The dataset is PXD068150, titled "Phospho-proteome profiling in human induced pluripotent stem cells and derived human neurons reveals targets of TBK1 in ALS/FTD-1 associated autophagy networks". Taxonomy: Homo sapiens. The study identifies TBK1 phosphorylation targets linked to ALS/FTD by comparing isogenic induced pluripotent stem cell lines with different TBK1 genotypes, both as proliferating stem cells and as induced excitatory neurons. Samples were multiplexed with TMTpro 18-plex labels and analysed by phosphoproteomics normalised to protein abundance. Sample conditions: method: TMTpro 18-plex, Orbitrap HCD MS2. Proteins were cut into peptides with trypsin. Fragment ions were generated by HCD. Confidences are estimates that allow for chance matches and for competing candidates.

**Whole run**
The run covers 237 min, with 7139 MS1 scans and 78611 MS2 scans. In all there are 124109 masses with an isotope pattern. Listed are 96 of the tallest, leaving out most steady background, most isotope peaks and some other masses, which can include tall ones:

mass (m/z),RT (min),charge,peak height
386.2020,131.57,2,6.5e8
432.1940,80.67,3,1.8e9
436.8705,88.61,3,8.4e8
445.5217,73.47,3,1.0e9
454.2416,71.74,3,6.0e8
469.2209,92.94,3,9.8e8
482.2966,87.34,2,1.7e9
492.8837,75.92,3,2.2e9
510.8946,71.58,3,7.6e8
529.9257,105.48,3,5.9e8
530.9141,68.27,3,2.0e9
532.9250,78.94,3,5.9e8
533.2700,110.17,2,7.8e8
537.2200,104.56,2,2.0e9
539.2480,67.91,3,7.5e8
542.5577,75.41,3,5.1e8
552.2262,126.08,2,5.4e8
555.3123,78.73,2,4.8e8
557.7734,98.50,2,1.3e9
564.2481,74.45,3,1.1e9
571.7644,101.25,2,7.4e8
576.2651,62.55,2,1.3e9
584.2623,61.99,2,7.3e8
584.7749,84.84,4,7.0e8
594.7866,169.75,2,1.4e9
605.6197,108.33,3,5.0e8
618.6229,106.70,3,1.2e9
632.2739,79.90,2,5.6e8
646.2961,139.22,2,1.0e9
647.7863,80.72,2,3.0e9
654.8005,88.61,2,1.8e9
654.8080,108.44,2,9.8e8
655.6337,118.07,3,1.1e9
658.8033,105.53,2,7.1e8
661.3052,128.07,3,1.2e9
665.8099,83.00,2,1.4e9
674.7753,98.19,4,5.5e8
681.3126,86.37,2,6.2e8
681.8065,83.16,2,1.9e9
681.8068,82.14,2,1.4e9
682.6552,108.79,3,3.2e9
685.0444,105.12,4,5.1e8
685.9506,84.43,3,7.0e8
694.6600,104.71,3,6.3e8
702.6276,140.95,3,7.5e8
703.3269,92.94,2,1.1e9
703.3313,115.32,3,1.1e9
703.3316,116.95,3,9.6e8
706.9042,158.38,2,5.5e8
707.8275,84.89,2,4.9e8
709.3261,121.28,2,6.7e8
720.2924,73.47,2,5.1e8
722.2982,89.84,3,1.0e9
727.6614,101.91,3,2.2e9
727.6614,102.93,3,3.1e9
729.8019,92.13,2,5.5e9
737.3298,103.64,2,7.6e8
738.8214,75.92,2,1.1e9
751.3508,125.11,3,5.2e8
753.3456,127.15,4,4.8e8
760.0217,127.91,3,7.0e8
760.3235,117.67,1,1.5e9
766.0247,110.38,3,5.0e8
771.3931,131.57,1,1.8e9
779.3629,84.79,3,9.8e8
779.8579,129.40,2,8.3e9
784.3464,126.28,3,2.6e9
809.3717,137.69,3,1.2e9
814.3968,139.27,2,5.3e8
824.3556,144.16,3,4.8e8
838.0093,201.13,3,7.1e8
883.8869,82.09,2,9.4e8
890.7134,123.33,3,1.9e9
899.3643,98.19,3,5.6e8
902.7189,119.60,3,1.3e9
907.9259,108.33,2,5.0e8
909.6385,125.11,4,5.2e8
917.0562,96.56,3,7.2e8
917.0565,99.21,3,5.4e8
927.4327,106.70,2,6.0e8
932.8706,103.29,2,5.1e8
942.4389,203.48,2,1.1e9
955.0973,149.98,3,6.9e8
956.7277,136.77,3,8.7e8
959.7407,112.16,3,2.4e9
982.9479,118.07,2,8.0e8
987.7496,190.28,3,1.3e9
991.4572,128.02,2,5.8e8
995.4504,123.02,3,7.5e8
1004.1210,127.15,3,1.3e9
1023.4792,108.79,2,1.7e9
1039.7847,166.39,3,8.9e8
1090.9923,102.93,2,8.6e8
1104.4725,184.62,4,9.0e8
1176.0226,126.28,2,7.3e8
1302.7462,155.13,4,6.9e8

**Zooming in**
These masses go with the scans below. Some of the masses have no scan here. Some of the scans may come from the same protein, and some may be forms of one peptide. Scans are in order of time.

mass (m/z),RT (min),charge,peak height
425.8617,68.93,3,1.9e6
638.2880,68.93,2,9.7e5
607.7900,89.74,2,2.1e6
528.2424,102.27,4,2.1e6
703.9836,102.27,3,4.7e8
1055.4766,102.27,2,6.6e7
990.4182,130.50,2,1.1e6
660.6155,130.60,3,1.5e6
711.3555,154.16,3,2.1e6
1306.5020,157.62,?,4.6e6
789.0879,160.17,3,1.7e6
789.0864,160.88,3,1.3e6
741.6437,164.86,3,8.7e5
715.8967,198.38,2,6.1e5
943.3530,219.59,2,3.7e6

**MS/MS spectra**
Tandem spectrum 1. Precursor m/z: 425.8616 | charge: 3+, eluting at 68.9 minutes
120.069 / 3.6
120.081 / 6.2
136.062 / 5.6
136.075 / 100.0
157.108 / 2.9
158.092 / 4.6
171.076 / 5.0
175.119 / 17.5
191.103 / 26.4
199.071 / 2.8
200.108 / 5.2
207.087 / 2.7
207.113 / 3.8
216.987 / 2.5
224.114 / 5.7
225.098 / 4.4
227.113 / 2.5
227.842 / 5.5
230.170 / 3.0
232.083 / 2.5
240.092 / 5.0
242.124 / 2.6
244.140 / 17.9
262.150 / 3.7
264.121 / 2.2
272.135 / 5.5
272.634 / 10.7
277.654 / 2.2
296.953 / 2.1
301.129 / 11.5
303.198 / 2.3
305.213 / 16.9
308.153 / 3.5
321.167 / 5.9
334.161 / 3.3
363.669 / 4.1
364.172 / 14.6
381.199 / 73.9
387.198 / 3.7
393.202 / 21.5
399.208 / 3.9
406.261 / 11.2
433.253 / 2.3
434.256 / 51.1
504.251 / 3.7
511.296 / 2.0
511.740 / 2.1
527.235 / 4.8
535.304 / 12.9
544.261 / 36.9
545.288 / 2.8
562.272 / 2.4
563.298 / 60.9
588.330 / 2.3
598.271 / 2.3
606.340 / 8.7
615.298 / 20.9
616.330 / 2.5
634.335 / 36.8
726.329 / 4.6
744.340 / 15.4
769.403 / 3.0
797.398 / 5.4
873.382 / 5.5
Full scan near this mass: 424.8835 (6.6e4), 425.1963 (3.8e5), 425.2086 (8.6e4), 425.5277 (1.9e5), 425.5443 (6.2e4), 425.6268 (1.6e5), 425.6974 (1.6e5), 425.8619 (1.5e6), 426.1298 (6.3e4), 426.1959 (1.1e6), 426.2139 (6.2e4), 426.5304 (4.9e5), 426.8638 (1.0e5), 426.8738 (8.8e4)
Potential peptides:
- [TMTpro]-EEAYHS[Phospho]R	99%
From: Heterogeneous nuclear ribonucleoprotein U-like protein 2 (HNRNPUL2, Q1KMD3)
Marked peaks: immonium Y (136.075) | y1-H2O (157.108) | y1-NH3 (158.092) | y1 (175.119) | y3-H3PO4 2+ (191.103) | y3 2+ (240.092) | y2-H3PO4 (244.140) | y4-H3PO4 2+ (272.634) | internal YH (301.129) | whole tag (305.213) | y5-H3PO4 2+ (308.153) | y3-H3PO4 (381.199) | precursor-H3PO4 3+ (393.202) | a1 (406.261) | b1 (434.256) | a2 (535.304) | y4-H3PO4 (544.261) | b2-H2O (545.288) | b2 (563.298) | a3 (606.340) | y5-H3PO4 (615.298) | b3-H2O (616.330) | b3 (634.335) | y6-H3PO4 (744.340) | a4 (769.403) | b4 (797.398)

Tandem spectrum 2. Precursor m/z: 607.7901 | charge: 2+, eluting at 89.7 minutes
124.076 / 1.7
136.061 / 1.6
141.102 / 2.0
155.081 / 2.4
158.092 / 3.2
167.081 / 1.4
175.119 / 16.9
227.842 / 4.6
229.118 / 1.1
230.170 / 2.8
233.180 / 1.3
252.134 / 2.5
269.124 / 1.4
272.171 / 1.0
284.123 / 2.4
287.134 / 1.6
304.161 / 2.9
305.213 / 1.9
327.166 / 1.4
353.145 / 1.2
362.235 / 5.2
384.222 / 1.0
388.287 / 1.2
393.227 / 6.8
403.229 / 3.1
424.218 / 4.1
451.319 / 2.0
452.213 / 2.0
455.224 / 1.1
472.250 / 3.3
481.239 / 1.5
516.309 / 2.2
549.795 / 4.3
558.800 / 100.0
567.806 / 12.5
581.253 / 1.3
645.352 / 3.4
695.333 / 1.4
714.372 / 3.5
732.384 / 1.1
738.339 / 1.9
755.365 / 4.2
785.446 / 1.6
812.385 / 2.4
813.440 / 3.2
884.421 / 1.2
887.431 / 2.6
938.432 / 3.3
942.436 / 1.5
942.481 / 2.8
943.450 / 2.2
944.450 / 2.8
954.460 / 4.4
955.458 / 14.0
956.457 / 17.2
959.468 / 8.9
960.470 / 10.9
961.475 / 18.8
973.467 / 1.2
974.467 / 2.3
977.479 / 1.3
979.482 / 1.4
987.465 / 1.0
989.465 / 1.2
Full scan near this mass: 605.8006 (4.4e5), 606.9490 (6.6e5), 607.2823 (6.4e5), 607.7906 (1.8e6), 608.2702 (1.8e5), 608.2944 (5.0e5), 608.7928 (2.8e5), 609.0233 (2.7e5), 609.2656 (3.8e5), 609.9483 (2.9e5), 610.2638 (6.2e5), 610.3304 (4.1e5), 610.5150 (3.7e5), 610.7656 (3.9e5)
Potential peptides:
- [TMTpro]-GPGES[Phospho]VER	99%
From: Zinc finger protein 646 (ZNF646, O15015)
Marked peaks: internal PG (155.081) | y1-NH3 (158.092) | y1 (175.119) | internal VE (229.118) | internal PGE (284.123) | y2-NH3 (287.134) | y2 (304.161) | whole tag (305.213) | b1 (362.235) | y3 (403.229) | y4-H3PO4 (472.250) | b3 (516.309) | precursor-H3PO4 2+ (558.800) | b4 (645.352) | b5-H3PO4 (714.372) | y7-H3PO4 (755.365) | b6-H3PO4 (813.440) | b7-H3PO4 (942.481)

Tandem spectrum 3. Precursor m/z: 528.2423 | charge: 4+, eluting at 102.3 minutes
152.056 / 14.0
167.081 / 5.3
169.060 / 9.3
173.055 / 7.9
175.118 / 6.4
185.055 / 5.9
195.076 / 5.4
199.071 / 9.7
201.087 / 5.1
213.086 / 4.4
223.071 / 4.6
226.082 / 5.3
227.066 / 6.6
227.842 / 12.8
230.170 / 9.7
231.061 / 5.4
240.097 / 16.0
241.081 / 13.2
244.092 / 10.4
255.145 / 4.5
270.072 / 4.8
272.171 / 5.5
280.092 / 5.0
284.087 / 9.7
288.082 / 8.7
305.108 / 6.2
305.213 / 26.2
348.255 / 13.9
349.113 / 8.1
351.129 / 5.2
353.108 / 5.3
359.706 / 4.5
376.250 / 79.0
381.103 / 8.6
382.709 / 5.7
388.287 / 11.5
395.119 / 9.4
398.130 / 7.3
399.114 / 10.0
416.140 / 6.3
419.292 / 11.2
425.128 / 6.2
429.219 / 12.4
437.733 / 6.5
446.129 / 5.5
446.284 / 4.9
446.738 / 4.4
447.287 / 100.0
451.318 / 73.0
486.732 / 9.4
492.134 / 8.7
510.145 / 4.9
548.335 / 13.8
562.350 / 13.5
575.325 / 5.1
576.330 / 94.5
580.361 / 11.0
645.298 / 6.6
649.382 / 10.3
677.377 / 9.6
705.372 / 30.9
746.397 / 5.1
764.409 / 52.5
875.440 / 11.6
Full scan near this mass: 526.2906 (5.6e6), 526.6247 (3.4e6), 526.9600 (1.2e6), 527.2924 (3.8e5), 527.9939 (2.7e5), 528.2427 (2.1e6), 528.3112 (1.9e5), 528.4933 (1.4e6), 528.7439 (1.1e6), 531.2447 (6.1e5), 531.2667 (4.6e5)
Potential peptides:
- [TMTpro]-AAEEQGDDQDS[Phospho]EK[TMTpro]	99%
From: Heterogeneous nuclear ribonucleoprotein U-like protein 2 (HNRNPUL2, Q1KMD3)
Marked peaks: internal GD (173.055) | internal AE (201.087) | internal DD (231.061) | internal DQ (244.092) | internal GDD (288.082) | whole tag (305.213) | a1 (348.255) | b1 (376.250) | y4-H3PO4 2+ (382.709) | internal QGDD (416.140) | a2 (419.292) | y5-H3PO4 2+ (446.738) | b2 (447.287) | y1 (451.318) | a3 (548.335) | y2-H2O (562.350) | b3 (576.330) | y2 (580.361) | y3-H3PO4 (649.382) | a4 (677.377) | b4 (705.372) | y4-H3PO4 (764.409)

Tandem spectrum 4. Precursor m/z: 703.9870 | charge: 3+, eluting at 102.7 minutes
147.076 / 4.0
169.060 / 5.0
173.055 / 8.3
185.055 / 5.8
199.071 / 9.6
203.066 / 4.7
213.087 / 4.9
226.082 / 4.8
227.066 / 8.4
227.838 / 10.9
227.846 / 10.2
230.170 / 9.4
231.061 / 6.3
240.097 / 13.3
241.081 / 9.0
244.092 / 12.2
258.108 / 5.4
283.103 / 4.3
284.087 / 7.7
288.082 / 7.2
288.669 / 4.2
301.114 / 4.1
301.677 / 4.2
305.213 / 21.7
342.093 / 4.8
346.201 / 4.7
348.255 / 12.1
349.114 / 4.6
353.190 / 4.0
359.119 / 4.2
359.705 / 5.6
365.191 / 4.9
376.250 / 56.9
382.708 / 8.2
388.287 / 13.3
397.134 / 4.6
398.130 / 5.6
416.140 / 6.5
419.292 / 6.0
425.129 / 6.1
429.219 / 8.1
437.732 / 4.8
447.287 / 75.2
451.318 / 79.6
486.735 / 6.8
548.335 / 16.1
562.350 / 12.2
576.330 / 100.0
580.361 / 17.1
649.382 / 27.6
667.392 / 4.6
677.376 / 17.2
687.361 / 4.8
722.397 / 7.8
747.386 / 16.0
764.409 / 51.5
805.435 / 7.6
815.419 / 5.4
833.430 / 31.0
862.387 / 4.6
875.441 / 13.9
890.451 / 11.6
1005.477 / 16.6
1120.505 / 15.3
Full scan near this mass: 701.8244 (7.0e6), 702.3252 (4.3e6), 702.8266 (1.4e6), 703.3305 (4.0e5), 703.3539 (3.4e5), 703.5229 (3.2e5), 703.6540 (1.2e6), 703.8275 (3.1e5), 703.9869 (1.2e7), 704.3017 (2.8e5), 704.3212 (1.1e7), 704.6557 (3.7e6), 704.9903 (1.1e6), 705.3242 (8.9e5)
The same neutral mass as scan 3, at another charge and at about the same time. Shared peaks include that scan's b1, b2, b3, y1 and y2.
Potential peptides:
- [TMTpro]-AAEEQGDDQDS[Phospho]EK[TMTpro]	99%
From: Heterogeneous nuclear ribonucleoprotein U-like protein 2 (HNRNPUL2, Q1KMD3)
Marked peaks: internal GD (173.055) | internal DD-CO (203.066) | internal DD (231.061) | internal EQ-H2O (240.097) | internal DQ (244.092) | internal EQ (258.108) | internal GDD (288.082) | internal QGD (301.114) | whole tag (305.213) | a1 (348.255) | internal DDQ (359.119) | b1 (376.250) | y4-H3PO4 2+ (382.708) | internal QGDD (416.140) | a2 (419.292) | b2 (447.287) | y1 (451.318) | a3 (548.335) | y2-H2O (562.350) | b3 (576.330) | y2 (580.361) | y3-H3PO4 (649.382) | b4-H2O (687.361) | y4-H3PO4 (764.409) | a5 (805.435) | b5-H2O (815.419) | b5 (833.430) | y4 (862.387) | b6 (890.451) | b7 (1005.477) | b8 (1120.505)

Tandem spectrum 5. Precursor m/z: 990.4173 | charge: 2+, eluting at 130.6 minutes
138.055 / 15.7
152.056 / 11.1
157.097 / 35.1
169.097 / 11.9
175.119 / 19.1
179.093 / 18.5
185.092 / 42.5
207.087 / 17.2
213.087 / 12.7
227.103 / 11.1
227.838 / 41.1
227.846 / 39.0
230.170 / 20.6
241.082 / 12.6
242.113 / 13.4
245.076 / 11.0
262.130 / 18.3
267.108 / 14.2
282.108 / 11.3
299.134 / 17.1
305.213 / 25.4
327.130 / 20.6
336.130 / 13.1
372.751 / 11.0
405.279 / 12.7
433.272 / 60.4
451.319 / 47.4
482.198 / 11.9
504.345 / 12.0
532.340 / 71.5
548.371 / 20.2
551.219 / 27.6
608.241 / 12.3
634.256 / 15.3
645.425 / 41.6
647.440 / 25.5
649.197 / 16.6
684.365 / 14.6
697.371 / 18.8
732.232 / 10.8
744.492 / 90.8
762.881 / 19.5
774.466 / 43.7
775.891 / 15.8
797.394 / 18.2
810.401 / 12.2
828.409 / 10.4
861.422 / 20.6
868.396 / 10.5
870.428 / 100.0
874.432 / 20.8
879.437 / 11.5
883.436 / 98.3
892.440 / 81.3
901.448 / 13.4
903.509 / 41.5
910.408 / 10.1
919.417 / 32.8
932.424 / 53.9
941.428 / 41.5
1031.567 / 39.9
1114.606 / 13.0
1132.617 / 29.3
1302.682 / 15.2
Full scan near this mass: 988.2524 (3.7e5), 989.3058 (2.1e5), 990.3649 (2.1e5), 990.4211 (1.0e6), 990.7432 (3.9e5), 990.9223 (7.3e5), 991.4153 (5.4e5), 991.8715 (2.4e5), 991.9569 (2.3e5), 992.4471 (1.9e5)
Potential peptides:
- [TMTpro]-QVIEEQTTS[Phospho]HES[Phospho]Q	95%
From: MAP kinase-activated protein kinase 5 (MAPKAPK5, Q8IW41)
Marked peaks: whole tag (305.213) | a1 (405.279) | b1 (433.272) | y4-H3PO4 (482.198) | a2 (504.345) | b2 (532.340) | b3 (645.425) | y5-H3PO4 (649.197) | b4 (774.466) | b12-H3PO4 2+ (868.396) | b5 (903.509) | precursor-H3PO4 2+ (941.428) | b6 (1031.567) | b7-H2O (1114.606) | b7 (1132.617) | b9-H3PO4 (1302.682)

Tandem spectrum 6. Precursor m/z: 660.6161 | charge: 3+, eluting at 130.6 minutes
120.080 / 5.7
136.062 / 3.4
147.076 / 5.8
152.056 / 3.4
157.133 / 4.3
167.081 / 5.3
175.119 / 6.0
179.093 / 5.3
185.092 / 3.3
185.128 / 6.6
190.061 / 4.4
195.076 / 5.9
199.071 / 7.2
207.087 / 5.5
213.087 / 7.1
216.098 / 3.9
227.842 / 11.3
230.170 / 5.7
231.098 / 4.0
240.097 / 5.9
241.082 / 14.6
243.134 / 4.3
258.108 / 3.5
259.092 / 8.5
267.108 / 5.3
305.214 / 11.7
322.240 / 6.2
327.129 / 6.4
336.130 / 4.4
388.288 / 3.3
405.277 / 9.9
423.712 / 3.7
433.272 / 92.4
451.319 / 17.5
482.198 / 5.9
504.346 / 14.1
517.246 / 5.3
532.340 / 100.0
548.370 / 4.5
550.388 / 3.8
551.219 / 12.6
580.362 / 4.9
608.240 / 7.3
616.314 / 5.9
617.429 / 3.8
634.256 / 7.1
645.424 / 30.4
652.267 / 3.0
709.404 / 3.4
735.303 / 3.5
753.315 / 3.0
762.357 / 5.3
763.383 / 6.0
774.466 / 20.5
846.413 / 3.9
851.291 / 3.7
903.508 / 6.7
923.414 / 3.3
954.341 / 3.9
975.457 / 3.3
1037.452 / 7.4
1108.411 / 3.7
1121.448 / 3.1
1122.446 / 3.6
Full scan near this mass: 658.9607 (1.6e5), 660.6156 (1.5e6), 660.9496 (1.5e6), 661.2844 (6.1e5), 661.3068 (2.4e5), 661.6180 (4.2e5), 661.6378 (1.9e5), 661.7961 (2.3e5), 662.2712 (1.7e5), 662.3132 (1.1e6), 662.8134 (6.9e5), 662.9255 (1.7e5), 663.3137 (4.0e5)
Potential peptides:
- [TMTpro]-QVIEEQTTS[Phospho]HES[Phospho]Q	45%
- [TMTpro]-QVIEEQTT[Phospho]SHES[Phospho]Q	25%
- [TMTpro]-QVIEEQT[Phospho]TSHES[Phospho]Q	20%
From: MAP kinase-activated protein kinase 5 (MAPKAPK5, Q8IW41)
Marked peaks, assuming the first: y1 (147.076) | y2-H3PO4 (216.098) | internal EE-CO (231.098) | internal EQ-H2O (240.097) | internal EE-H2O (241.082) | internal IE (243.134) | internal EQ (258.108) | internal EE (259.092) | internal HE (267.108) | whole tag (305.214) | a1 (405.277) | b1 (433.272) | y4-H3PO4 (482.198) | a2 (504.346) | b2 (532.340) | a3 (617.429) | b3 (645.424) | b4 (774.466) | y7-H3PO4 (851.291) | b5 (903.508)

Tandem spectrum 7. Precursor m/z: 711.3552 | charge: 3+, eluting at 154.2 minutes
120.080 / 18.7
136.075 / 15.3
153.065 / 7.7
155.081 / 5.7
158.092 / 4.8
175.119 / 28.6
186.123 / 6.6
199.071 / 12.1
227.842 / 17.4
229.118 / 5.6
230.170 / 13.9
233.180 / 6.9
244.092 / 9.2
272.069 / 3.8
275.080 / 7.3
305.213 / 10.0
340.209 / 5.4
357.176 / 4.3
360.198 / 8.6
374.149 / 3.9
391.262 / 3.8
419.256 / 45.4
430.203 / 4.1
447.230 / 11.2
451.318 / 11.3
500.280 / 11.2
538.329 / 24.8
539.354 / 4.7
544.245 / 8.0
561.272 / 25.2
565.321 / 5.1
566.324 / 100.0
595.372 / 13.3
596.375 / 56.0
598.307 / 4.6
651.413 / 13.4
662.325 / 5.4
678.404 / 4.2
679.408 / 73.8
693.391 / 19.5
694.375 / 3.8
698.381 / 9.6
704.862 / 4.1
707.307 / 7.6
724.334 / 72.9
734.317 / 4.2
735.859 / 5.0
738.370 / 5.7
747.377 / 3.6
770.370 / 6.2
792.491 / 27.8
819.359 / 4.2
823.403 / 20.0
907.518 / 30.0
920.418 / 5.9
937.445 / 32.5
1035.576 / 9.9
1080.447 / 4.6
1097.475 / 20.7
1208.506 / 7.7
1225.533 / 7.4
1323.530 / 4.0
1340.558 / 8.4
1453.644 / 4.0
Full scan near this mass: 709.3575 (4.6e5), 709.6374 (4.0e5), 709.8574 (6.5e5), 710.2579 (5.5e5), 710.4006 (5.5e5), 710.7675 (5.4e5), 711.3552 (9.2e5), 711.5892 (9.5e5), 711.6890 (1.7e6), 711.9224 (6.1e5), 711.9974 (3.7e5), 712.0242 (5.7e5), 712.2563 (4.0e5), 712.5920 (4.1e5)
Potential peptides:
- [TMTpro]-NFILDQC[Carbamidomethyl]NVYNSGQR	99%
From: Heterogeneous nuclear ribonucleoprotein U-like protein 2 (HNRNPUL2, Q1KMD3)
Marked peaks: immonium F (120.080) | immonium Y (136.075) | y1-NH3 (158.092) | y1 (175.119) | internal LD (229.118) | internal DQ (244.092) | internal C[Carbamidomethyl]N (275.080) | whole tag (305.213) | internal LDQ (357.176) | y3 (360.198) | internal C[Carbamidomethyl]NV (374.149) | a1 (391.262) | b1 (419.256) | y4-NH3 (430.203) | y4 (447.230) | a2 (538.329) | y5-NH3 (544.245) | y5 (561.272) | b2 (566.324) | a3 (651.413) | b3 (679.408) | y6-NH3 (707.307) | y6 (724.334) | b4 (792.491) | y7 (823.403) | b5 (907.518) | y8-NH3 (920.418) | y8 (937.445) | b6 (1035.576) | y9-NH3 (1080.447) | y9 (1097.475) | y10-NH3 (1208.506) | y10 (1225.533) | y11-NH3 (1323.530) | y11 (1340.558) | y12 (1453.644)

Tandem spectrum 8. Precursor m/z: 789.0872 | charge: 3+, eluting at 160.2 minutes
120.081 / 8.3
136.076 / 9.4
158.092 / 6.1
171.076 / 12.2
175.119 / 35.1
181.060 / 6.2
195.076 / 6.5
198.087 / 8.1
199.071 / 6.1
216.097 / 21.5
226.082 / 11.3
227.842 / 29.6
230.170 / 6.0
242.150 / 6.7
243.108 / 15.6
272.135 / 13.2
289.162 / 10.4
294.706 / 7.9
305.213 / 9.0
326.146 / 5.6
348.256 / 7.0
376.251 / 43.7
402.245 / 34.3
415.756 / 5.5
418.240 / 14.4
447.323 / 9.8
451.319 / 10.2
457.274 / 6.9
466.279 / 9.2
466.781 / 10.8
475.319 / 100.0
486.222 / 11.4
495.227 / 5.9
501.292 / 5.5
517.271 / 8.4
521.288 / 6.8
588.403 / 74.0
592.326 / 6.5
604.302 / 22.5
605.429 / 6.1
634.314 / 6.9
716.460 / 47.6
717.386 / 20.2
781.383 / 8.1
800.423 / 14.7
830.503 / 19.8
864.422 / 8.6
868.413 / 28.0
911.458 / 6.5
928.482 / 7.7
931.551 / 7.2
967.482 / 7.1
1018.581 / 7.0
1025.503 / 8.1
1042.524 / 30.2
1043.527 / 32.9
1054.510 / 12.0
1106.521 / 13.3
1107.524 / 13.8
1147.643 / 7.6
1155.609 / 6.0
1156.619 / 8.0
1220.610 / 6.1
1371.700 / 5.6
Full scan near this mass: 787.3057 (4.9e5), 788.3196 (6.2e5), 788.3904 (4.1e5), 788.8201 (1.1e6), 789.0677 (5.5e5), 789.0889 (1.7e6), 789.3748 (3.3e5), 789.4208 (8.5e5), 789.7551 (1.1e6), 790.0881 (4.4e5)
Potential peptides:
- [TMTpro]-AVLQNTSQINQM[Oxidation]LSDLNR	99%
From: DNA-binding protein RFX2 (RFX2, P48378) (or a close relative)
Marked peaks: y1-NH3 (158.092) | y1 (175.119) | internal NT-H2O (198.087) | internal NT (216.097) | internal LQ (242.150) | internal QN (243.108) | y2-NH3 (272.135) | y2 (289.162) | whole tag (305.213) | a1 (348.256) | b1 (376.251) | y3 (402.245) | a2 (447.323) | b2 (475.319) | y4 (517.271) | b3 (588.403) | y5 (604.302) | b4 (716.460) | y6 (717.386) | y7-CH4SO (800.423) | b5 (830.503) | y7 (864.422) | y8-CH4SO (928.482) | b6 (931.551) | b7 (1018.581) | y9-CH4SO (1042.524) | y9-CH4SO isotope (1043.527) | y9 (1106.521) | y9 isotope (1107.524) | y10-CH4SO (1155.609) | y10-CH4SO isotope (1156.619)

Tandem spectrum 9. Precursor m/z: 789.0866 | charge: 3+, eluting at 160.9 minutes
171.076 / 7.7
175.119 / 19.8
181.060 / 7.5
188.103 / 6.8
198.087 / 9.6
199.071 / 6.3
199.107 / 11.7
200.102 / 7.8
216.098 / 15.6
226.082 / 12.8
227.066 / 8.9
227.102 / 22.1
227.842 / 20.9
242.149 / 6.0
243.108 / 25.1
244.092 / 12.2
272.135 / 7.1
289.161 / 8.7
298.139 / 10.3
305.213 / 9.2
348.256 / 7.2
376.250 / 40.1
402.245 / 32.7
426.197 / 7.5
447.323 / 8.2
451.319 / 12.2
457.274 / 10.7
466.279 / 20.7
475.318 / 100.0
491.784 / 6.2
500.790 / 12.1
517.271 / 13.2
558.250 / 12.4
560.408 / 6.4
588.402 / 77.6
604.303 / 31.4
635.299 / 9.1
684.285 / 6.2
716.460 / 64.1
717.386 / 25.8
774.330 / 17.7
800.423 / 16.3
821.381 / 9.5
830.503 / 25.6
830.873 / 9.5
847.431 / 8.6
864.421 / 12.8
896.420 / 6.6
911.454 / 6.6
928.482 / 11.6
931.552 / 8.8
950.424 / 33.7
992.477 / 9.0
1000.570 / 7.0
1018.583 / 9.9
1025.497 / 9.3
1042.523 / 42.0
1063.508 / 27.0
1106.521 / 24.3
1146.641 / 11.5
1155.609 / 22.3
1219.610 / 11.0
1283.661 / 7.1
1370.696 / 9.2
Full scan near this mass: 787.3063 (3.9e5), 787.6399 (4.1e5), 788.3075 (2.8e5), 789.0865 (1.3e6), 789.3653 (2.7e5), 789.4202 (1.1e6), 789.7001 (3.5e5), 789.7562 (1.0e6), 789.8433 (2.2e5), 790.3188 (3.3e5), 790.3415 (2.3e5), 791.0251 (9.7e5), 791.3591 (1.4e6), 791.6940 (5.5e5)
The same precursor as scan 8. Shared peaks include scan 8's y1, y2, y3, y4, y5, y6, y7 and y9.
Potential peptides:
- [TMTpro]-AVLQNTSQINQM[Oxidation]LSDLNR	99%
From: DNA-binding protein RFX2 (RFX2, P48378) (or a close relative)
Marked peaks: y1 (175.119) | internal NT-CO (188.103) | internal NT-H2O (198.087) | internal NT (216.098) | internal LQ (242.149) | internal QN (243.108) | y2-NH3 (272.135) | y2 (289.161) | whole tag (305.213) | a1 (348.256) | b1 (376.250) | y3 (402.245) | a2 (447.323) | b2 (475.318) | y4 (517.271) | a3 (560.408) | b3 (588.402) | y5 (604.303) | b4 (716.460) | y6 (717.386) | y7-CH4SO (800.423) | b5 (830.503) | y7 (864.421) | y8-CH4SO (928.482) | b6 (931.552) | y8 (992.477) | b7-H2O (1000.570) | b7 (1018.583) | y9-CH4SO (1042.523) | y9 (1106.521) | b8 (1146.641) | y10-CH4SO (1155.609) | y10 (1219.610) | y11-CH4SO (1283.661) | y12-CH4SO (1370.696)

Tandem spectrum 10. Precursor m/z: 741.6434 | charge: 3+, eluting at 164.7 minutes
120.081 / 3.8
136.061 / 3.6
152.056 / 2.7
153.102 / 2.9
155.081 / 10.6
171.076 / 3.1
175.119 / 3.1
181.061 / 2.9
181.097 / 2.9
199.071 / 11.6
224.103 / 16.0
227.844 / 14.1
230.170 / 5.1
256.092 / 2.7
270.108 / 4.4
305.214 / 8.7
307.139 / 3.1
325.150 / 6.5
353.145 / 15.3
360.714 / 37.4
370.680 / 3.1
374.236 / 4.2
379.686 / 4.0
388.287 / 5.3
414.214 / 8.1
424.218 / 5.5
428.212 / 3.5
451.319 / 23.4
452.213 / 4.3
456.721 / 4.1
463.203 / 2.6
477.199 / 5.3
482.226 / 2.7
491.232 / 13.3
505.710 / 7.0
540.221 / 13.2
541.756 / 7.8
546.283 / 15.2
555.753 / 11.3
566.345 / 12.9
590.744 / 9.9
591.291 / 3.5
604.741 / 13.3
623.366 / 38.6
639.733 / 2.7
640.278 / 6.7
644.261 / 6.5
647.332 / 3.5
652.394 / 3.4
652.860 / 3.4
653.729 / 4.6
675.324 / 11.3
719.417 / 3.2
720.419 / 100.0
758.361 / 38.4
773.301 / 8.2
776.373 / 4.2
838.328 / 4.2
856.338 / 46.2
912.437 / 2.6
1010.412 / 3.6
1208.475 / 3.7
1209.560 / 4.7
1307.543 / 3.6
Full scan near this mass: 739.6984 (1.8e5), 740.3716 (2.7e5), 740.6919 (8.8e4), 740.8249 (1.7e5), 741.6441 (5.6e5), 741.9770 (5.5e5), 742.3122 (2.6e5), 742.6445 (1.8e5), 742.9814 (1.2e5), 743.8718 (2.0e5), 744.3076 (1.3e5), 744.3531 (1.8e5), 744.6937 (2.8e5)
Potential peptides:
- [TMTpro]-S[Phospho]GDET[Phospho]PGS[Phospho]EVPGDK[TMTpro]	98%
From: Heterogeneous nuclear ribonucleoprotein U-like protein 2 (HNRNPUL2, Q1KMD3)
Marked peaks: internal PG (155.081) | internal PGD (270.108) | whole tag (305.214) | y4 2+ (360.714) | y1 (451.319) | b3-H3PO4 (546.283) | y2 (566.345) | y3 (623.366) | b3 (644.261) | b4-H3PO4 (675.324) | y4 (720.419) | b4 (773.301) | b5-H3PO4 (856.338) | b7-H3PO4 (1010.412)

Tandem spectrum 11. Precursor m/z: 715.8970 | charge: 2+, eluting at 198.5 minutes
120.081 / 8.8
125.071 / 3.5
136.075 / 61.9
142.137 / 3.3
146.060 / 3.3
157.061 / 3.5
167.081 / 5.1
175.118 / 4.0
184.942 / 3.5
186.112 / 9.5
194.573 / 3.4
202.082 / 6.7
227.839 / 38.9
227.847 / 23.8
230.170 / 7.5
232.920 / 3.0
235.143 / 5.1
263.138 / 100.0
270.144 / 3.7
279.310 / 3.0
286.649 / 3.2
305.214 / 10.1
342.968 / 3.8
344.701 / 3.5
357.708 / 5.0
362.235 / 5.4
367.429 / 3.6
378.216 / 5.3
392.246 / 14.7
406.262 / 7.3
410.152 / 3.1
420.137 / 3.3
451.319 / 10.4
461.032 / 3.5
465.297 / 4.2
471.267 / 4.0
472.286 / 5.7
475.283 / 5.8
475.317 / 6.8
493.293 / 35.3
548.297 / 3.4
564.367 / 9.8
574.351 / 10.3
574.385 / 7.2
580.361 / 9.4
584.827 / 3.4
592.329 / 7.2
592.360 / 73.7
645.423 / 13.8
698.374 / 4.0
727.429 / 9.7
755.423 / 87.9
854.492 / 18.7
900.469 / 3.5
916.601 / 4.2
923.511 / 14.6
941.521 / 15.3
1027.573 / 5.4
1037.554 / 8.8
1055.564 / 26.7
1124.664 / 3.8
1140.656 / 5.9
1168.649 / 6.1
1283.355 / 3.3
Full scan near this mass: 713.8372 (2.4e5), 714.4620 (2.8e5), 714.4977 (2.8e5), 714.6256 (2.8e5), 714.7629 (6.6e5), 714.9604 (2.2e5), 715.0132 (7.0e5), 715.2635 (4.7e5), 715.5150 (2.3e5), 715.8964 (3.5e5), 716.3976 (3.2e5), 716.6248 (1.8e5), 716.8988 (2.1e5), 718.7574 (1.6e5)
Potential peptides:
- [TMTpro]-STVYVSNLPF	99%
From: Zinc finger CCHC-type and RNA-binding motif-containing protein 1 (ZCRB1, Q8TBF4)
Marked peaks: immonium F (120.081) | immonium Y (136.075) | internal SN (202.082) | y2 (263.138) | whole tag (305.214) | b1 (392.246) | a2 (465.297) | b2-H2O (475.283) | b2 (493.293) | a3 (564.367) | b3-H2O (574.351) | b3 (592.360) | a4 (727.429) | b4 (755.423) | b5 (854.492) | b6-H2O (923.511) | b6 (941.521) | a7 (1027.573) | b7-H2O (1037.554) | b7 (1055.564) | a8 (1140.656) | b8 (1168.649)

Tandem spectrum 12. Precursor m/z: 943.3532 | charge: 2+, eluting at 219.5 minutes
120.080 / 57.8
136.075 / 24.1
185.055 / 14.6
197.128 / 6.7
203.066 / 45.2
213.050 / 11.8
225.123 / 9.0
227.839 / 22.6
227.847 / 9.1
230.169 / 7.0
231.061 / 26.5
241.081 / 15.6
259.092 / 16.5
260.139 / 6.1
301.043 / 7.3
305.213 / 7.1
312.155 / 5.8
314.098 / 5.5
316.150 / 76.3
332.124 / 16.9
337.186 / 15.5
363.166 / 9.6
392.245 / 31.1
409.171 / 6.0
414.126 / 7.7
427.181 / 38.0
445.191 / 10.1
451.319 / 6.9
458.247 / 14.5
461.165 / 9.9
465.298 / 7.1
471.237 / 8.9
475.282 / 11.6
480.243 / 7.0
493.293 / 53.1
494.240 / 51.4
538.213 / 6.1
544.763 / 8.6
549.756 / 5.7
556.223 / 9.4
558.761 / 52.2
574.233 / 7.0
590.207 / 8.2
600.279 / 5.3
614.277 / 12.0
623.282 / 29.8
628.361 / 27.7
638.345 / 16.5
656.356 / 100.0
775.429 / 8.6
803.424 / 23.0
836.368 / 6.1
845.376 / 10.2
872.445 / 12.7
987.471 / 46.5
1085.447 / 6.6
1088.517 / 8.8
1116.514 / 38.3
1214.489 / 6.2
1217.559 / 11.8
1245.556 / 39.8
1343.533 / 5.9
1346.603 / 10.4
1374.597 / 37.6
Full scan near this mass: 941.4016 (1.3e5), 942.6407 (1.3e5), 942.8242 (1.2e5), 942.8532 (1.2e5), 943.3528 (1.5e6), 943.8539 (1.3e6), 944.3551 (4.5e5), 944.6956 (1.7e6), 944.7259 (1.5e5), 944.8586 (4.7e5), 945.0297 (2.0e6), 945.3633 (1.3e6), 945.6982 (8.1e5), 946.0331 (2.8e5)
Potential peptides:
- [TMTpro]-STYFS[Phospho]DEEELS[Phospho]D	99%
From: Zinc finger CCHC-type and RNA-binding motif-containing protein 1 (ZCRB1, Q8TBF4)
Marked peaks: immonium F (120.080) | immonium Y (136.075) | y2-H3PO4 (203.066) | internal EE-H2O (241.081) | internal EE (259.092) | y2 (301.043) | whole tag (305.213) | y3-H3PO4 (316.150) | b1 (392.245) | y3 (414.126) | y4-H3PO4 (445.191) | a2 (465.298) | b2-H2O (475.282) | b2 (493.293) | y5-H3PO4 (574.233) | a3 (628.361) | b3-H2O (638.345) | b3 (656.356) | a4 (775.429) | b4 (803.424) | b5-H3PO4 (872.445) | b6-H3PO4 (987.471) | b6 (1085.447) | b7-H3PO4 (1116.514) | b7 (1214.489) | b8-H3PO4 (1245.556) | b8 (1343.533) | b9-H3PO4 (1374.597)

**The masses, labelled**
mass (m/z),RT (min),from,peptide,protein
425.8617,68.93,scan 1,[TMTpro]-EEAYHS[Phospho]R,HNRNPUL2
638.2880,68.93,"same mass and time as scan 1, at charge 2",[TMTpro]-EEAYHS[Phospho]R,HNRNPUL2
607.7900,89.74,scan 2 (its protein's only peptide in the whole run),[TMTpro]-GPGES[Phospho]VER,ZNF646 (rests on one peptide)
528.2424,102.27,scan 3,[TMTpro]-AAEEQGDDQDS[Phospho]EK[TMTpro],HNRNPUL2
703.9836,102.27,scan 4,[TMTpro]-AAEEQGDDQDS[Phospho]EK[TMTpro],HNRNPUL2
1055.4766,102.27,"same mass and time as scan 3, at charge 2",[TMTpro]-AAEEQGDDQDS[Phospho]EK[TMTpro],HNRNPUL2
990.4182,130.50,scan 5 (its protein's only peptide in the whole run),[TMTpro]-QVIEEQTTS[Phospho]HES[Phospho]Q,MAPKAPK5 (rests on one peptide)
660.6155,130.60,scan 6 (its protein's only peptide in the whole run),[TMTpro]-QVIEEQTTS[Phospho]HES[Phospho]Q (site uncertain),MAPKAPK5 (rests on one peptide)
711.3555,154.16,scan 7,[TMTpro]-NFILDQC[Carbamidomethyl]NVYNSGQR,HNRNPUL2
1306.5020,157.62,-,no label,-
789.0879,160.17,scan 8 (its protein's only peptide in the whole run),[TMTpro]-AVLQNTSQINQM[Oxidation]LSDLNR,RFX2 (or a close relative) (rests on one peptide)
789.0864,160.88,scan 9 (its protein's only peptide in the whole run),[TMTpro]-AVLQNTSQINQM[Oxidation]LSDLNR,RFX2 (or a close relative) (rests on one peptide)
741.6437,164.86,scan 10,[TMTpro]-S[Phospho]GDET[Phospho]PGS[Phospho]EVPGDK[TMTpro],HNRNPUL2
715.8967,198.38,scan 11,[TMTpro]-STVYVSNLPF,ZCRB1
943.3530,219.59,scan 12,[TMTpro]-STYFS[Phospho]DEEELS[Phospho]D,ZCRB1

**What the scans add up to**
- Scans 1, 3, 4, 7 and 10: 4 peptides of Heterogeneous nuclear ribonucleoprotein U-like protein 2 (HNRNPUL2, Q1KMD3). These scans cover residues 161-187, 219-225 and 532-546 of its 747 residues.
- Scans 11 and 12: 2 peptides of Zinc finger CCHC-type and RNA-binding motif-containing protein 1 (ZCRB1, Q8TBF4). These scans cover residues 10-19 and 206-217 of its 217 residues.